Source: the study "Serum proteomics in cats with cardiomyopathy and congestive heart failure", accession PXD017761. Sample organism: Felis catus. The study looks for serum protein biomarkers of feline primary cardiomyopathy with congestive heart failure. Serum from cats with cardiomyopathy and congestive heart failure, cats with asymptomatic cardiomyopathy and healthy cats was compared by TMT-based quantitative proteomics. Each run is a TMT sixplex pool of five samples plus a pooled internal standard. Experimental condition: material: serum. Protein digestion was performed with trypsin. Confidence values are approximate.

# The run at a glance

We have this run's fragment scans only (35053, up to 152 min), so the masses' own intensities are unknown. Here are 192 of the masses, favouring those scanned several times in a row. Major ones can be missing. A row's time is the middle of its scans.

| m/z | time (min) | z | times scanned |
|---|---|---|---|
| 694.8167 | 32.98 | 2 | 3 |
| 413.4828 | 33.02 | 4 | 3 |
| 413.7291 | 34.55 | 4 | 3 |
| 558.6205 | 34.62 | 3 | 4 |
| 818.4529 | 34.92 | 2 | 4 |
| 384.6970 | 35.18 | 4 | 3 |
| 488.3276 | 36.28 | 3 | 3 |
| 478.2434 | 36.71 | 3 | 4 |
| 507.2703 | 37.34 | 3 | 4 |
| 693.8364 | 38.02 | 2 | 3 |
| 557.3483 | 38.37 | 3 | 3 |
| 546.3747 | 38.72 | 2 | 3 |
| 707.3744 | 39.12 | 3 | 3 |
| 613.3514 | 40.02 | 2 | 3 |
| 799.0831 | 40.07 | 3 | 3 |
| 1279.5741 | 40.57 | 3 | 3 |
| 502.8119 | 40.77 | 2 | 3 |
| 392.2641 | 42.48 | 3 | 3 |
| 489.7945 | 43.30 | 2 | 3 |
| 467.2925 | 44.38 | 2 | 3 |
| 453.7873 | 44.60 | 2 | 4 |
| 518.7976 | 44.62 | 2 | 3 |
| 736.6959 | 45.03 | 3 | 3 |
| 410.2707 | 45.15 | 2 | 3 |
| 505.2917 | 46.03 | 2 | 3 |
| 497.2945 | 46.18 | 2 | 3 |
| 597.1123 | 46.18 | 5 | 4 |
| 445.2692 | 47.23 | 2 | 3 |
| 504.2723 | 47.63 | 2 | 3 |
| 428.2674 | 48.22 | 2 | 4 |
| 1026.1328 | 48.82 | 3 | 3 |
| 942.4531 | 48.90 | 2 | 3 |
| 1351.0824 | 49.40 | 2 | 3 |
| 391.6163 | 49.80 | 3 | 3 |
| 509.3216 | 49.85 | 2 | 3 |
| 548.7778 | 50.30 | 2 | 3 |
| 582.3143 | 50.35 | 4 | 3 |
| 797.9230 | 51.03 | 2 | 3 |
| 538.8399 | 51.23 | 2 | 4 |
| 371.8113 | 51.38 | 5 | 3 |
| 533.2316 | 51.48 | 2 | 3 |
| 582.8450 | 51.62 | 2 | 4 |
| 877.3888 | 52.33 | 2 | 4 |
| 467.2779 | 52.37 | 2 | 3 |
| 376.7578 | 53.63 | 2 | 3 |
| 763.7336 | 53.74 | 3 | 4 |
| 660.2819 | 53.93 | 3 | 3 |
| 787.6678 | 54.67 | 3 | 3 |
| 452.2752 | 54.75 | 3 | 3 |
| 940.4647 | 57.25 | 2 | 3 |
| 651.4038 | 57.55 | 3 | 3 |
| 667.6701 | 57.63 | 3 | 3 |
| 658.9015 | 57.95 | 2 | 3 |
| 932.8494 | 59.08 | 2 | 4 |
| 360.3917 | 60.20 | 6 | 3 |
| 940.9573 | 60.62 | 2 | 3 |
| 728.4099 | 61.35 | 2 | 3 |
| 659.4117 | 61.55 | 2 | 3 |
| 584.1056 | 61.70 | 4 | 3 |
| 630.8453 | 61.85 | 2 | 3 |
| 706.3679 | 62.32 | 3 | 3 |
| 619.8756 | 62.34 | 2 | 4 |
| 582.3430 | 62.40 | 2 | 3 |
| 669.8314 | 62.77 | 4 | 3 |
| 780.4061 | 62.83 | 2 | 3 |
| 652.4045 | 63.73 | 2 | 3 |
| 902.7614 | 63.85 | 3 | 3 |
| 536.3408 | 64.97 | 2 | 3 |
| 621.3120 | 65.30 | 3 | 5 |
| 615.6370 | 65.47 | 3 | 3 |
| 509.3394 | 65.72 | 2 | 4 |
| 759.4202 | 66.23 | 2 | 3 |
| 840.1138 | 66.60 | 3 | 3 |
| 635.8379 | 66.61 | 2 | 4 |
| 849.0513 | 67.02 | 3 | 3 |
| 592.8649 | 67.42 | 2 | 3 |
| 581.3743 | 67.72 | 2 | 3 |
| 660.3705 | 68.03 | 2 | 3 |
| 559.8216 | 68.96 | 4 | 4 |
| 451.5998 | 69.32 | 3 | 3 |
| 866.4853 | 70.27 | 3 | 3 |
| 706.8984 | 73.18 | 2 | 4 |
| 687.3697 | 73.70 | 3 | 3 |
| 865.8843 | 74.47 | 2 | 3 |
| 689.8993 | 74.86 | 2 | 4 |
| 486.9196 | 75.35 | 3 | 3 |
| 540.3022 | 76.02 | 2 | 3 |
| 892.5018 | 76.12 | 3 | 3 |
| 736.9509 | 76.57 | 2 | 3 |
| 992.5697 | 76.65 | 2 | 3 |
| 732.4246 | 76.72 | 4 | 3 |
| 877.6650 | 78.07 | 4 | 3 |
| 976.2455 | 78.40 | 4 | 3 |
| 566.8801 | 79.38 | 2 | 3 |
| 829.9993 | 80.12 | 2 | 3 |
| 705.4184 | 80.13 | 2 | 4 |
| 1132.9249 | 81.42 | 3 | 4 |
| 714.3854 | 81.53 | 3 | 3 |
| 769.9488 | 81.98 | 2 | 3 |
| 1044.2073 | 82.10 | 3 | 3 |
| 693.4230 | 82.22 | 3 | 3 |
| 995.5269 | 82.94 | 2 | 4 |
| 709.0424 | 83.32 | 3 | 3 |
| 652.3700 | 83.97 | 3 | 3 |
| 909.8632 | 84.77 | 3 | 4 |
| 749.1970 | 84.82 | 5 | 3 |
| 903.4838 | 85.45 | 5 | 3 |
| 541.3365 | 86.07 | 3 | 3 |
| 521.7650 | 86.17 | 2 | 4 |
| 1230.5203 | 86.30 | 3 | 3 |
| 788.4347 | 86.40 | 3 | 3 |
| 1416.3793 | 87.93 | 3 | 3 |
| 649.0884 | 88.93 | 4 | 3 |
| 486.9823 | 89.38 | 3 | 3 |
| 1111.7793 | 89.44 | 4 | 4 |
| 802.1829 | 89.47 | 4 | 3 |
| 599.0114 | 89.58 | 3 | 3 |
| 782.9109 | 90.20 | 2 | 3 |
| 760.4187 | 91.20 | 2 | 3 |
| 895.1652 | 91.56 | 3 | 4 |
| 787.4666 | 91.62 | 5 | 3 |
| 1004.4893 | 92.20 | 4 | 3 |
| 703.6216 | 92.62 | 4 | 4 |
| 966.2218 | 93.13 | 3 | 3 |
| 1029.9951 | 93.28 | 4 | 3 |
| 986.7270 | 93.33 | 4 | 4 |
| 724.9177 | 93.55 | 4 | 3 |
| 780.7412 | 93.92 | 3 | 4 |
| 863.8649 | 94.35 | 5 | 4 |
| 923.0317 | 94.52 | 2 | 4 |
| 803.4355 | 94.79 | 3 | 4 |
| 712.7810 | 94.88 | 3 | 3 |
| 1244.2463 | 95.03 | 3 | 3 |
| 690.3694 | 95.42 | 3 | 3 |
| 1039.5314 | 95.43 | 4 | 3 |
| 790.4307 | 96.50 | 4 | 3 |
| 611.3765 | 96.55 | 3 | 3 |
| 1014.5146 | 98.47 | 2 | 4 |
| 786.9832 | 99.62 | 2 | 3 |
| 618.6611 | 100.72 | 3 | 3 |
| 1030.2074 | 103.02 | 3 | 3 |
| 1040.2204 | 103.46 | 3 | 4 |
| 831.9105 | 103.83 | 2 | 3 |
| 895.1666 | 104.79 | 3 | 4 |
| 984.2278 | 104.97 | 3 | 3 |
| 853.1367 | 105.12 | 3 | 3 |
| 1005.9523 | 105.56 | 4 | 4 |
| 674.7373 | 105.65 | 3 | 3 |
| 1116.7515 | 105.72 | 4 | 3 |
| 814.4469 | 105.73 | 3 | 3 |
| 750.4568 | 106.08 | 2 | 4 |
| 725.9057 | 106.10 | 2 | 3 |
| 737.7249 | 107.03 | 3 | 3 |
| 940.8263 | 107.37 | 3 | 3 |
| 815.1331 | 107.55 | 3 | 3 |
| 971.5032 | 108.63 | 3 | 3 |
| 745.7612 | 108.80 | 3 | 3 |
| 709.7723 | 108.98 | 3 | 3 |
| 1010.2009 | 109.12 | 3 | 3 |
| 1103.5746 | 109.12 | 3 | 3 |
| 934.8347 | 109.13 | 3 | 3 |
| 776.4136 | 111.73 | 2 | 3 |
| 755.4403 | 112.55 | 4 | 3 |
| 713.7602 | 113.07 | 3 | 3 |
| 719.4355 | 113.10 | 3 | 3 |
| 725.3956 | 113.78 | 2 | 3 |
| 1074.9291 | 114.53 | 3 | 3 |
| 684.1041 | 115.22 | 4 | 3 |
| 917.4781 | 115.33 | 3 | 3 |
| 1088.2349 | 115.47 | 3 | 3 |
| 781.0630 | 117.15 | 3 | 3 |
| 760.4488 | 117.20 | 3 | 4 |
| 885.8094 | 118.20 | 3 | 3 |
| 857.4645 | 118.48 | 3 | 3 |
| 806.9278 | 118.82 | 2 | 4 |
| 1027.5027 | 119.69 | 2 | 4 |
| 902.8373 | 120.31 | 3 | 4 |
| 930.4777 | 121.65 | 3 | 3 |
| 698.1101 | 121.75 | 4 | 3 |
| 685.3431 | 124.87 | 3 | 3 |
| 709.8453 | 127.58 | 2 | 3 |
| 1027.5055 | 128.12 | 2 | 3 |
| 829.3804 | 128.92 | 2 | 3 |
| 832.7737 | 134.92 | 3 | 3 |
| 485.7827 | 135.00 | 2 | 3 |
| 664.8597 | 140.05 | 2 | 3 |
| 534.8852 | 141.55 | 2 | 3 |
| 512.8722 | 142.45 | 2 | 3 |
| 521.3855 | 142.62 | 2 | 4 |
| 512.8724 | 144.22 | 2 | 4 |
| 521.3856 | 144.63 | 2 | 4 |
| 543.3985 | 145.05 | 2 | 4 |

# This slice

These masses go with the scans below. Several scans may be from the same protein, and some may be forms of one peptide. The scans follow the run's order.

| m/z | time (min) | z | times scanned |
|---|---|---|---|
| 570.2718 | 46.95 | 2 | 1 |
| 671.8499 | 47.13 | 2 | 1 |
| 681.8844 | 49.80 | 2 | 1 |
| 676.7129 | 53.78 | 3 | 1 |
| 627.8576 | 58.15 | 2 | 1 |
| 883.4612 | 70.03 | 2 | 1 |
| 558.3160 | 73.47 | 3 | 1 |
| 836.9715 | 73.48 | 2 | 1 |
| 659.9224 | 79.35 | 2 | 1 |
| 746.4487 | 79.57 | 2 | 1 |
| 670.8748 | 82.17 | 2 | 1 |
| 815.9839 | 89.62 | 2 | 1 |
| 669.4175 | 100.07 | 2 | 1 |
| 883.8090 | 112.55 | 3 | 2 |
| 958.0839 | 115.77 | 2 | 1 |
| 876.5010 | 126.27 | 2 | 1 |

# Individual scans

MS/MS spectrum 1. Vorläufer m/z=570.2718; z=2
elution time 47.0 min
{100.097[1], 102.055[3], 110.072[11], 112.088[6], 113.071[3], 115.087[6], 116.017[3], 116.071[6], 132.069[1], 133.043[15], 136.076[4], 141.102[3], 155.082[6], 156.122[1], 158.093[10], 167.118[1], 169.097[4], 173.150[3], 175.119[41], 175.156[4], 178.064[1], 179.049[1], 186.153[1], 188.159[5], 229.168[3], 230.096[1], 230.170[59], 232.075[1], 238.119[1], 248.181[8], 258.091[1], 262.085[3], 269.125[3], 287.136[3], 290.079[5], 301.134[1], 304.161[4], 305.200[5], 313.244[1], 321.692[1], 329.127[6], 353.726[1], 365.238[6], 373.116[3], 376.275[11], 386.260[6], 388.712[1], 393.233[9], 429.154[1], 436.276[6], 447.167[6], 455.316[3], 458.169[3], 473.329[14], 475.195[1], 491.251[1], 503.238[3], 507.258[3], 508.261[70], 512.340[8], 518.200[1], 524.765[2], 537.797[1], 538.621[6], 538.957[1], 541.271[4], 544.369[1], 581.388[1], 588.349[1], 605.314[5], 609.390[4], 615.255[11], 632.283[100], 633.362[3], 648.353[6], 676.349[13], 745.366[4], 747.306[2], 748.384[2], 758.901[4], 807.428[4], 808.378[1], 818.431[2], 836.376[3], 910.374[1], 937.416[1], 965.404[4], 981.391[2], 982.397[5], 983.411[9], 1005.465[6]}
ID: (tmt)-YDPAC(cam)ER (prob. 0.98)
From: MACPF domain-containing protein (C8A, A0ABI8A625)
Ion assignments: 102.055 immonium E, 112.088 immonium R-NH3, 133.043 immonium C(cam), 136.076 immonium Y, 141.102 internal PA-CO, 158.093 y1-NH3, 169.097 internal PA, 175.119 y1, 230.170 whole tag, 232.075 internal AC(cam), 262.085 internal C(cam)E-CO, 287.136 y2-NH3, 290.079 internal C(cam)E, 304.161 y2, 329.127 internal PAC(cam), 365.238 a1, 393.233 b1, 447.167 y3-NH3, 458.169 internal PAC(cam)E, 508.261 b2, 518.200 y4-NH3, 605.314 b3, 615.255 y5-NH3, 632.283 y5, 648.353 a4, 676.349 b4, 747.306 y6, 836.376 b5

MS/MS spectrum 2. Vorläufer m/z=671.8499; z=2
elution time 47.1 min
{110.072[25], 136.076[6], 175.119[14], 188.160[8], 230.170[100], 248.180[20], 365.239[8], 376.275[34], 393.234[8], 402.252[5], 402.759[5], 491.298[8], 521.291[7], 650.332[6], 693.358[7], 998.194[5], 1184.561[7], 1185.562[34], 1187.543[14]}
ID: (tmt)-YQESDDK(tmt) (prob. 0.98)
From: Vitellogenin domain-containing protein (APOB, A0ABI7X5H2)
Ion assignments: 136.076 immonium Y, 230.170 whole tag, 365.239 a1, 376.275 y1, 393.234 b1, 491.298 y2, 521.291 b2, 650.332 b3, 693.358 y4

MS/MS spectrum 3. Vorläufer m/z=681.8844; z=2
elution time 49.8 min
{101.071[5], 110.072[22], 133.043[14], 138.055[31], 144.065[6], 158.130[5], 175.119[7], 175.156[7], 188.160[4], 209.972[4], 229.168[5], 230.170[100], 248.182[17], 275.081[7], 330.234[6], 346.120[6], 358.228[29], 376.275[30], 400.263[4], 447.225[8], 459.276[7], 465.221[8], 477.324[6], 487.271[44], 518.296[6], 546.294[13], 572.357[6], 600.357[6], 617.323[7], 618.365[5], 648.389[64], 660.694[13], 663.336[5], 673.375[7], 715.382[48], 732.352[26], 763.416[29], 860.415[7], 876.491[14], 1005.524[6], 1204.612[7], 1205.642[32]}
ID: (tmt)-QELN(deam)GNTK(tmt) (prob. 0.99)
From: Vitellogenin domain-containing protein (APOB, A0ABI7X5H2)
Ion assignments: 101.071 immonium Q, 230.170 whole tag, 330.234 a1, 358.228 b1, 376.275 y1, 459.276 a2, 477.324 y2, 487.271 b2, 572.357 a3, 600.357 b3, 648.389 y4, 673.375 parent-NH3++, 715.382 b4, 763.416 y5, 876.491 y6

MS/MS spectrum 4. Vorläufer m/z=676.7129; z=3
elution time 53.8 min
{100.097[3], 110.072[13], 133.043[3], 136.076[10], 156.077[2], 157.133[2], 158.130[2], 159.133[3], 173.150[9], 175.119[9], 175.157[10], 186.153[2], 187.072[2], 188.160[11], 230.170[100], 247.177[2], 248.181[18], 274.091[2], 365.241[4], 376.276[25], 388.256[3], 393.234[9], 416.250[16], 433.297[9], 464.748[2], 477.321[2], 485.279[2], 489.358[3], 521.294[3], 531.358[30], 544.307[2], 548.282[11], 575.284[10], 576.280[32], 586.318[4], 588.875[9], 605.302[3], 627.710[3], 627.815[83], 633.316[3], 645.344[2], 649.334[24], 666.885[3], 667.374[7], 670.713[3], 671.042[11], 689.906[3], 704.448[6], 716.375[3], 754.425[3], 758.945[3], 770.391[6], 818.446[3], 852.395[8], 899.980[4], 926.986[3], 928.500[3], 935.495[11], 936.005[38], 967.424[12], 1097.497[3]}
Relative to scan 2, this peptide measures about 685.43 Da heavier. Recurring here: scan 2's b1, b2 and y1.
ID: (tmt)-YQESDDK(tmt)SQIK(tmt) (prob. 0.99)
From: Vitellogenin domain-containing protein (APOB, A0ABI7X5H2)
Ion assignments: 136.076 immonium Y, 230.170 whole tag, 365.241 a1, 376.276 y1, 393.234 b1, 489.358 y2, 521.294 b2, 531.358 y5++, 588.875 y6++, 633.316 b3-NH3, 670.713 parent-H2O+++, 671.042 parent-NH3+++, 689.906 y8++, 704.448 y4, 754.425 y9++, 770.391 b9++, 818.446 y10++, 852.395 b5, 967.424 b6

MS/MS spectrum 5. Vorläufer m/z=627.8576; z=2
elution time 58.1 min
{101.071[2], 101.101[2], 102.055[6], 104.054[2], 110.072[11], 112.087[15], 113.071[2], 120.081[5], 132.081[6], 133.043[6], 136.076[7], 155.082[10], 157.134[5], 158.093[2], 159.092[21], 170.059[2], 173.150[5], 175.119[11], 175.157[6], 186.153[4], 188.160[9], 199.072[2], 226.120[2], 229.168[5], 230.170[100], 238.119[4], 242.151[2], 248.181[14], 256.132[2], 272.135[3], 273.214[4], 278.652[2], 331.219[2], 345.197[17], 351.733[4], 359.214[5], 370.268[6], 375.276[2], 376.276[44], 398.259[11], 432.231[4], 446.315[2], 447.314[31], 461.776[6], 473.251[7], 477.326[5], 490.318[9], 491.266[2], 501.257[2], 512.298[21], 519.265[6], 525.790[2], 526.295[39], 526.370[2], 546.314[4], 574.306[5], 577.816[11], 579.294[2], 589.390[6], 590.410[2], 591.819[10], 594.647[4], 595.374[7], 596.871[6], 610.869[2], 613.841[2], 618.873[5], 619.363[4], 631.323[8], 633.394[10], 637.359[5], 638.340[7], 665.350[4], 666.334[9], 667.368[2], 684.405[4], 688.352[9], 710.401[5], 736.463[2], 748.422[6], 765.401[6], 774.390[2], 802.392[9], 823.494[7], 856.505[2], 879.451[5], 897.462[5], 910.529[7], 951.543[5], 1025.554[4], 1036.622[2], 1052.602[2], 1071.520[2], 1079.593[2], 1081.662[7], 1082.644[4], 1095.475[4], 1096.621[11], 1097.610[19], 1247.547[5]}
ID: (tmt)-DSSFVNK(tmt) (prob. 0.99)
From: MACPF domain-containing protein (C8A, A0ABI8A625)
Ion assignments: 120.081 immonium F, 230.170 whole tag, 345.197 b1, 376.276 y1, 432.231 b2, 490.318 y2, 491.266 a3, 501.257 b3-H2O, 519.265 b3, 589.390 y3, 638.340 a4, 666.334 b4, 736.463 y4, 765.401 b5, 823.494 y5, 879.451 b6, 910.529 y6

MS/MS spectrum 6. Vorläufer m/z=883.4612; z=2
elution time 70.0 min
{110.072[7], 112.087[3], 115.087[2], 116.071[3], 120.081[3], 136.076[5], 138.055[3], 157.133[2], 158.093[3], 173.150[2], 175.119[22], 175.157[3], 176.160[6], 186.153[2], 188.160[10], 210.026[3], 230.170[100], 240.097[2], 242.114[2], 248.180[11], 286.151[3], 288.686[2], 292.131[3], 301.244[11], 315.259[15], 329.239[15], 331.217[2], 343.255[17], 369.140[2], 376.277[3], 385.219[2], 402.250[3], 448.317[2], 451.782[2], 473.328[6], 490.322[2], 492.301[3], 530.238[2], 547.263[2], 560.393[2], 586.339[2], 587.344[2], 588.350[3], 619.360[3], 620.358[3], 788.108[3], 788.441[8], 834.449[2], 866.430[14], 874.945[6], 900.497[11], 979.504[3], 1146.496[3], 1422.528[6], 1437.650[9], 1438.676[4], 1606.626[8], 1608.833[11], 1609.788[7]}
ID: (tmt)-VYQMDIQQEVQR (prob. 0.99)
From: Vitellogenin domain-containing protein (APOB, A0ABI7X5H2)
Ion assignments: 112.087 immonium R-NH3, 136.076 immonium Y, 158.093 y1-NH3, 175.119 y1, 230.170 whole tag, 286.151 y2-NH3, 301.244 a1, 329.239 b1, 385.219 y3-NH3, 402.250 y3, 492.301 b2, 620.358 b3, 866.430 b5, 874.945 parent-NH3++, 900.497 y7, 979.504 b6

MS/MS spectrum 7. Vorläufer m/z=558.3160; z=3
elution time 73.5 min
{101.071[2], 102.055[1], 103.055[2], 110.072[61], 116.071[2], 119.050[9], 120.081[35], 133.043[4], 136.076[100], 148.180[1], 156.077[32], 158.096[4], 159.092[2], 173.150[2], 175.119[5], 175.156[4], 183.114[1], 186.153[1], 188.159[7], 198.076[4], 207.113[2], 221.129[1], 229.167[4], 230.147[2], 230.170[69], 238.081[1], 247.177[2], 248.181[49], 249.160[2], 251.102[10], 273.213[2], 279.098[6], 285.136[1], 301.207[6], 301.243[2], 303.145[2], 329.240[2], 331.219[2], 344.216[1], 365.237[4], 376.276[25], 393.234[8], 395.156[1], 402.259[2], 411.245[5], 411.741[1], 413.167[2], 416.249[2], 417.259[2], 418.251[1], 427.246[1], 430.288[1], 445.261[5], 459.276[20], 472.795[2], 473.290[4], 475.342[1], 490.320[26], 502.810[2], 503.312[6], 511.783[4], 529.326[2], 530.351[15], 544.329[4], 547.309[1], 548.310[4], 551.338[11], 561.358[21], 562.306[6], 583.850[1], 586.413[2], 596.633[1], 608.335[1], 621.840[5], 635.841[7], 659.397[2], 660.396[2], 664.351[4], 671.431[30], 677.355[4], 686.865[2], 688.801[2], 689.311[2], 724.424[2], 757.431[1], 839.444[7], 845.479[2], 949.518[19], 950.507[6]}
ID: (tmt)-ATGVLYDYANK(tmt) (prob. 0.99)
From: Vitellogenin domain-containing protein (APOB, A0ABI7X5H2)
Ion assignments: 136.076 immonium Y, 230.170 whole tag, 273.213 a1, 301.207 b1, 376.276 y1, 402.259 b2, 459.276 b3, 473.290 y2-NH3, 490.320 y2, 544.329 y3-NH3, 561.358 y3, 671.431 b5, 686.865 y10++, 724.424 y4, 839.444 y5, 949.518 b7

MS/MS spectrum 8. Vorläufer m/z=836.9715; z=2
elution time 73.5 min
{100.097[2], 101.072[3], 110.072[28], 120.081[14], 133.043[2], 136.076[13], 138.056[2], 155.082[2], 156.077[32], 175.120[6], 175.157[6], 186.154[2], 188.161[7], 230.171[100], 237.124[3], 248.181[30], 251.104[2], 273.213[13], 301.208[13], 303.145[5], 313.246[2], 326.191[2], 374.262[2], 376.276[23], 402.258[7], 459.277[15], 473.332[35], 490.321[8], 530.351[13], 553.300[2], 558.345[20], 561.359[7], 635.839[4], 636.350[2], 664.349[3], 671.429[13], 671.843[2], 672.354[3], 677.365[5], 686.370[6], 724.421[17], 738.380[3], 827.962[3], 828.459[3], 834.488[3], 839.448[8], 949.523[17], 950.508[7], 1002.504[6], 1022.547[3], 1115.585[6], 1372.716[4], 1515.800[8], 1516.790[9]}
Same neutral mass as scan 7, at another charge and at about the same time. Shared peaks include that scan's b3, b5, b7, y1, y2, y3, y4 and y5.
ID: (tmt)-ATGVLYDYANK(tmt) (prob. 0.99)
From: Vitellogenin domain-containing protein (APOB, A0ABI7X5H2)
Ion assignments: 136.076 immonium Y, 230.171 whole tag, 273.213 a1, 301.208 b1, 374.262 a2, 376.276 y1, 402.258 b2, 459.277 b3, 490.321 y2, 530.351 a4, 558.345 b4, 561.359 y3, 636.350 y9++, 671.429 b5, 724.421 y4, 827.962 parent-H2O++, 828.459 parent-NH3++, 834.488 b6, 839.448 y5, 949.523 b7, 1002.504 y6, 1115.585 y7, 1372.716 y10

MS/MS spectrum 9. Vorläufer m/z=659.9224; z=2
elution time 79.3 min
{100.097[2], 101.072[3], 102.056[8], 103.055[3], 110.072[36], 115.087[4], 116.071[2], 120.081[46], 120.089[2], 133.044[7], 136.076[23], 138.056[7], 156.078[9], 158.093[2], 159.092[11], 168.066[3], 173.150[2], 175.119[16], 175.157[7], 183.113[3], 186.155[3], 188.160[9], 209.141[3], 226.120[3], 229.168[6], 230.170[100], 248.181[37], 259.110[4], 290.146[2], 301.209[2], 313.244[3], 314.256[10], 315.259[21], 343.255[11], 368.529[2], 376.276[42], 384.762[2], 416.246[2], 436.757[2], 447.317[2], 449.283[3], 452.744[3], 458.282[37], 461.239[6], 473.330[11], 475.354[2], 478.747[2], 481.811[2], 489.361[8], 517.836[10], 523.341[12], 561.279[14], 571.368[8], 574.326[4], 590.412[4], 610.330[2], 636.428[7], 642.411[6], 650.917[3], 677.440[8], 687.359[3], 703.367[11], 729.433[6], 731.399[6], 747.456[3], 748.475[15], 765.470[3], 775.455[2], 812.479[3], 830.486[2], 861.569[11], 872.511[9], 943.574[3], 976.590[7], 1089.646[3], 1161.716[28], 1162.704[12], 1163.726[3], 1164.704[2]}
ID: (tmt)-LDIASTLK(tmt) (prob. 0.99)
From: Vitellogenin domain-containing protein (APOB, A0ABI7X5H2)
Ion assignments: 230.170 whole tag, 315.259 a1, 343.255 b1, 376.276 y1, 458.282 b2, 489.361 y2, 571.368 b3, 590.412 y3, 642.411 b4, 650.917 parent-H2O++, 677.440 y4, 729.433 b5, 748.475 y5, 812.479 b6-H2O, 830.486 b6, 861.569 y6, 943.574 b7, 976.590 y7

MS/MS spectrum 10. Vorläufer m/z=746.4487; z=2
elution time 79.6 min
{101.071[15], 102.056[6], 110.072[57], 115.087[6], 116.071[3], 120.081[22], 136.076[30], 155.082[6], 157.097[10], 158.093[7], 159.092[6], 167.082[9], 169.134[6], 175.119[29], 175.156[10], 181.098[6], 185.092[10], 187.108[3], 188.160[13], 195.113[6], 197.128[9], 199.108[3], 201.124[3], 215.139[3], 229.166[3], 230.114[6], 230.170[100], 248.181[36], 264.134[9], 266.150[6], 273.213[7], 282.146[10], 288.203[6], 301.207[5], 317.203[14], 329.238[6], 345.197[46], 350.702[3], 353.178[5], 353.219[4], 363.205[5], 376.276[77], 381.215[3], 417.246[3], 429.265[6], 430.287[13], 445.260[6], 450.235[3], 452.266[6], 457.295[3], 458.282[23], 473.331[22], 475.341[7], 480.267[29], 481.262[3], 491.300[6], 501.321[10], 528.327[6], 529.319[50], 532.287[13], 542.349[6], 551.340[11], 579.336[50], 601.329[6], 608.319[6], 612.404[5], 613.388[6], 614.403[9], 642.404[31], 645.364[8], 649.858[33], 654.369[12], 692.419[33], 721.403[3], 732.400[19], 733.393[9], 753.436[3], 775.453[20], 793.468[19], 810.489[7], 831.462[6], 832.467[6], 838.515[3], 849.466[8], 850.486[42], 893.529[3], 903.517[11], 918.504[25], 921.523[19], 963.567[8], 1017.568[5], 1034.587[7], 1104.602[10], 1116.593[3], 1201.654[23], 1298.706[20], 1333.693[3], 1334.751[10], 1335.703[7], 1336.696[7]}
ID: (tmt)-DIALPVYDK(tmt) (prob. 0.99)
From: Vitellogenin domain-containing protein (APOB, A0ABI7X5H2)
Ion assignments: 136.076 immonium Y, 230.170 whole tag, 317.203 a1, 345.197 b1, 376.276 y1, 430.287 a2, 458.282 b2, 491.300 y2, 501.321 a3, 529.319 b3, 614.403 a4, 642.404 b4, 654.369 y3, 753.436 y4, 832.467 y5-H2O, 838.515 b6, 850.486 y5, 963.567 y6

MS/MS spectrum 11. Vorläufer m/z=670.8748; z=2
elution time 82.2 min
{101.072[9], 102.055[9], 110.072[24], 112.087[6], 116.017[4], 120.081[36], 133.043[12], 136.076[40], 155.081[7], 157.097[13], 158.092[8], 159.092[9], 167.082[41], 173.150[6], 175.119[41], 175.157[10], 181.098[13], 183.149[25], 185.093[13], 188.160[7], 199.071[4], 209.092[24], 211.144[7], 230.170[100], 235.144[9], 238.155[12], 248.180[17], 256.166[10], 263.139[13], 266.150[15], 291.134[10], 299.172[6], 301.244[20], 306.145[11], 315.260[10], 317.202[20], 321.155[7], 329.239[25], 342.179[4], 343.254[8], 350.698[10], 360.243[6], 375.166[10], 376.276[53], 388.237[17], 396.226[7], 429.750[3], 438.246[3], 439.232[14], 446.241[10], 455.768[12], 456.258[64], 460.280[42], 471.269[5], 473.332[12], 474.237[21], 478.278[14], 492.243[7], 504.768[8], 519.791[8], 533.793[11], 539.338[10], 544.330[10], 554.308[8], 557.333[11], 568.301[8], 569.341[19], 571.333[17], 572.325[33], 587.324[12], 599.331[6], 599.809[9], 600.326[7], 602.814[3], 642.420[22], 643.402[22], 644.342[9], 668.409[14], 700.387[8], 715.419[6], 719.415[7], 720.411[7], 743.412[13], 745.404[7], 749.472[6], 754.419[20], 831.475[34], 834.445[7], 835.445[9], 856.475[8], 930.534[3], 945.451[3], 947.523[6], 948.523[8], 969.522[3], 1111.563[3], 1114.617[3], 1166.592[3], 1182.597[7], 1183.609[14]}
ID: (tmt)-IEDGVLFYR (prob. 0.60)
From: Vitellogenin domain-containing protein (APOB, A0ABI7X5H2), if the peptide is right
Ion assignments: 102.055 immonium E, 112.087 immonium R-NH3, 120.081 immonium F, 136.076 immonium Y, 158.092 y1-NH3, 175.119 y1, 230.170 whole tag, 315.260 a1, 321.155 y2-NH3, 343.254 b1, 587.324 b3, 644.342 b4, 715.419 a5, 743.412 b5, 754.419 y6

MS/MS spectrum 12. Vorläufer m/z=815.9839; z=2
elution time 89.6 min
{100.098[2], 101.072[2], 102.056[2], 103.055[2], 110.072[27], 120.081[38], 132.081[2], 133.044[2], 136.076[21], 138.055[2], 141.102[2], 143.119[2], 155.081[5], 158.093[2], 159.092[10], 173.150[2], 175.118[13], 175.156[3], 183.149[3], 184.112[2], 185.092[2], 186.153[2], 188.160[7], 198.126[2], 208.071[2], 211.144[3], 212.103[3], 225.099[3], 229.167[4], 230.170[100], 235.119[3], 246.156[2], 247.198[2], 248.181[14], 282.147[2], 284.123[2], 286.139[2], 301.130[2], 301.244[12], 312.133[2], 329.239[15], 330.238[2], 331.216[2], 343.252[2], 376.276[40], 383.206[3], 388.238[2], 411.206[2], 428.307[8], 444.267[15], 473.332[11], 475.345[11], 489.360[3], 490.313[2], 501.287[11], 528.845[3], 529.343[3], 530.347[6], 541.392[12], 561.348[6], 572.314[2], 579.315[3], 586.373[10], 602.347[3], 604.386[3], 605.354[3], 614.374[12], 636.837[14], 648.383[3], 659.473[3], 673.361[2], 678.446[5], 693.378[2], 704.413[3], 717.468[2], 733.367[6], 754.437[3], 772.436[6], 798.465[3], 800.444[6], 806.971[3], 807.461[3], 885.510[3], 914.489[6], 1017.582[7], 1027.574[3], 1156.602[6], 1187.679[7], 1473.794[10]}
ID: (tmt)-VDGIWNLEVK(tmt) (prob. 0.99)
From: Vitellogenin domain-containing protein (APOB, A0ABI7X5H2)
Ion assignments: 102.056 immonium E, 159.092 immonium W, 230.170 whole tag, 286.139 internal DGI, 301.244 a1, 329.239 b1, 376.276 y1, 444.267 b2, 475.345 y2, 501.287 b3, 586.373 y3-H2O, 604.386 y3, 614.374 b4, 717.468 y4, 800.444 b5, 806.971 parent-H2O++, 807.461 parent-NH3++, 914.489 b6, 1017.582 y6, 1027.574 b7, 1156.602 b8, 1187.679 y8

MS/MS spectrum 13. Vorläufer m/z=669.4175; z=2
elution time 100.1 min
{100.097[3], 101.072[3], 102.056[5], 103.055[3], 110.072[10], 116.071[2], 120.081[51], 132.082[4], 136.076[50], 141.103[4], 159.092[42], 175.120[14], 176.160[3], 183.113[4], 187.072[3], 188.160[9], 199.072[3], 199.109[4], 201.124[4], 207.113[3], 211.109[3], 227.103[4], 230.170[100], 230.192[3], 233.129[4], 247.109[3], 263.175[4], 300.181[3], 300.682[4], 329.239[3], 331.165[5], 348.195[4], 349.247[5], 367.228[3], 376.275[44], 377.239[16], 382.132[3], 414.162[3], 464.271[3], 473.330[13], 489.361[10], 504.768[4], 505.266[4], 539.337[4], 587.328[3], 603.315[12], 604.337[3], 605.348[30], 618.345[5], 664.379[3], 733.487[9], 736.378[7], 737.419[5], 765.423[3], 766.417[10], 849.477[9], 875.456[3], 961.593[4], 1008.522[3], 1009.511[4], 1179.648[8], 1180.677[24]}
ID: (tmt)-FLDMLIK(tmt) (prob. 0.90)
From: Vitellogenin domain-containing protein (APOB, A0ABI7X5H2)
Ion assignments: 120.081 immonium F, 230.170 whole tag, 349.247 a1, 376.275 y1, 377.239 b1, 489.361 y2, 587.328 b3-H2O, 605.348 b3, 733.487 y4, 736.378 b4, 849.477 b5, 961.593 y6

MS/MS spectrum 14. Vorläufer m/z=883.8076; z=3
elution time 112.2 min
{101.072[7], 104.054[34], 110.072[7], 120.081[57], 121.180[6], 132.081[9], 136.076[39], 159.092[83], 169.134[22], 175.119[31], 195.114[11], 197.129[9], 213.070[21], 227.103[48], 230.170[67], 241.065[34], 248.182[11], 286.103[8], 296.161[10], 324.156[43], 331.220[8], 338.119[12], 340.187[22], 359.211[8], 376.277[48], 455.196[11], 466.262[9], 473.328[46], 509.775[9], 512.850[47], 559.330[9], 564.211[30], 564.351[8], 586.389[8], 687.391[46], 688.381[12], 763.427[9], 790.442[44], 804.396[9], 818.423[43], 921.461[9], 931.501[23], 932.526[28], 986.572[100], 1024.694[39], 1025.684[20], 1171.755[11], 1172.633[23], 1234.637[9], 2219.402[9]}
ID: (tmt)-TIDQMLSSELQWPVPEIYLR via the M+2 peak (prob. 0.98)
From: Vitellogenin domain-containing protein (APOB, A0ABI7X5H2)
Ion assignments: 101.072 immonium Q, 104.054 immonium M, 136.076 immonium Y, 159.092 immonium W, 175.119 y1, 230.170 whole tag, 331.220 b1, 340.187 internal PEI, 559.330 b3, 564.351 y4, 687.391 b4, 790.442 y6, 818.423 b5, 931.501 b6, 986.572 y8, 1172.633 y9, 1234.637 b9

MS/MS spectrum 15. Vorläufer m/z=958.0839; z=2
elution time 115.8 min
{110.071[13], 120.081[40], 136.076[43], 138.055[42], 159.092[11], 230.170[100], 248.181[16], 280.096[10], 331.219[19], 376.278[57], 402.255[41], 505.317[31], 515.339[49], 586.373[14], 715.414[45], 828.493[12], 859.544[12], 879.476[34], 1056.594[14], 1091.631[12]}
ID: (tmt)-TAIAEIIDQIIEK(tmt) (prob. 0.99)
From: Vitellogenin domain-containing protein (APOB, A0ABI7X5H2)
Ion assignments: 230.170 whole tag, 331.219 b1, 376.278 y1, 402.255 b2, 505.317 y2, 515.339 b3, 586.373 b4, 715.414 b5, 828.493 b6, 859.544 y5, 1056.594 b8

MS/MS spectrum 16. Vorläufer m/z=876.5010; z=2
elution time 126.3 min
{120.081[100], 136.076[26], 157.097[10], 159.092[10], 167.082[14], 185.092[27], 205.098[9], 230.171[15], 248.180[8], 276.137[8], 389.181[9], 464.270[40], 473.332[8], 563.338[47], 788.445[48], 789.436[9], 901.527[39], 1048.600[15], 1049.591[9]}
ID: (tmt)-FSVPAGIFIPSFGAL (prob. 0.85)
From: Vitellogenin domain-containing protein (APOB, A0ABI7X5H2)
Ion assignments: 120.081 immonium F, 157.097 internal PS-CO, 167.082 internal PS-H2O, 185.092 internal PS, 205.098 internal FG, 230.171 whole tag, 389.181 internal PSFG, 464.270 b2, 563.338 b3, 788.445 b6, 901.527 b7, 1048.600 b8

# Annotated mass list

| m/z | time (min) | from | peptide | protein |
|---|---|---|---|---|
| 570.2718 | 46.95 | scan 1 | (tmt)-YDPAC(cam)ER | C8A |
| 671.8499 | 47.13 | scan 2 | (tmt)-YQESDDK(tmt) | APOB |
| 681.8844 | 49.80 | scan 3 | (tmt)-QELN(deam)GNTK(tmt) | APOB |
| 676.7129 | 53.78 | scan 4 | (tmt)-YQESDDK(tmt)SQIK(tmt) | APOB |
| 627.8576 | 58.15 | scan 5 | (tmt)-DSSFVNK(tmt) | C8A |
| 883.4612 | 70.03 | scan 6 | (tmt)-VYQMDIQQEVQR | APOB |
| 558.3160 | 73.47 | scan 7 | (tmt)-ATGVLYDYANK(tmt) | APOB |
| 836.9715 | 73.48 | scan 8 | (tmt)-ATGVLYDYANK(tmt) | APOB |
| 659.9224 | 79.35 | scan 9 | (tmt)-LDIASTLK(tmt) | APOB |
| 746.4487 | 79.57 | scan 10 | (tmt)-DIALPVYDK(tmt) | APOB |
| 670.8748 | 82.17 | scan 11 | (tmt)-IEDGVLFYR (uncertain) | APOB, if the peptide is right |
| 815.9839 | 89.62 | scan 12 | (tmt)-VDGIWNLEVK(tmt) | APOB |
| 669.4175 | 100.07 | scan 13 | (tmt)-FLDMLIK(tmt) | APOB |
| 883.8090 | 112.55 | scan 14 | (tmt)-TIDQMLSSELQWPVPEIYLR via the M+2 peak | APOB |
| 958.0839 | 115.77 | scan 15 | (tmt)-TAIAEIIDQIIEK(tmt) | APOB |
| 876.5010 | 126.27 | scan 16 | (tmt)-FSVPAGIFIPSFGAL | APOB |

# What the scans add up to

- Scans 1 and 5: 2 peptides of MACPF domain-containing protein (C8A, A0ABI8A625). These scans cover residues 193-199 and 276-282 of its 590 residues.
- Scans 2, 3, 4, 6, 7, 8, 9, 10, 12, 13, 14, 15 and 16: 12 peptides of Vitellogenin domain-containing protein (APOB, A0ABI7X5H2). These scans cover residues 2191-2203, 2414-2420, 2518-2529, 2670-2689, 3312-3319, 3408-3417, 3529-3536, 3544-3552, 3739-3753, 3915-3925 and 3947-3957 of its 4441 residues. Scan 11 may belong here too.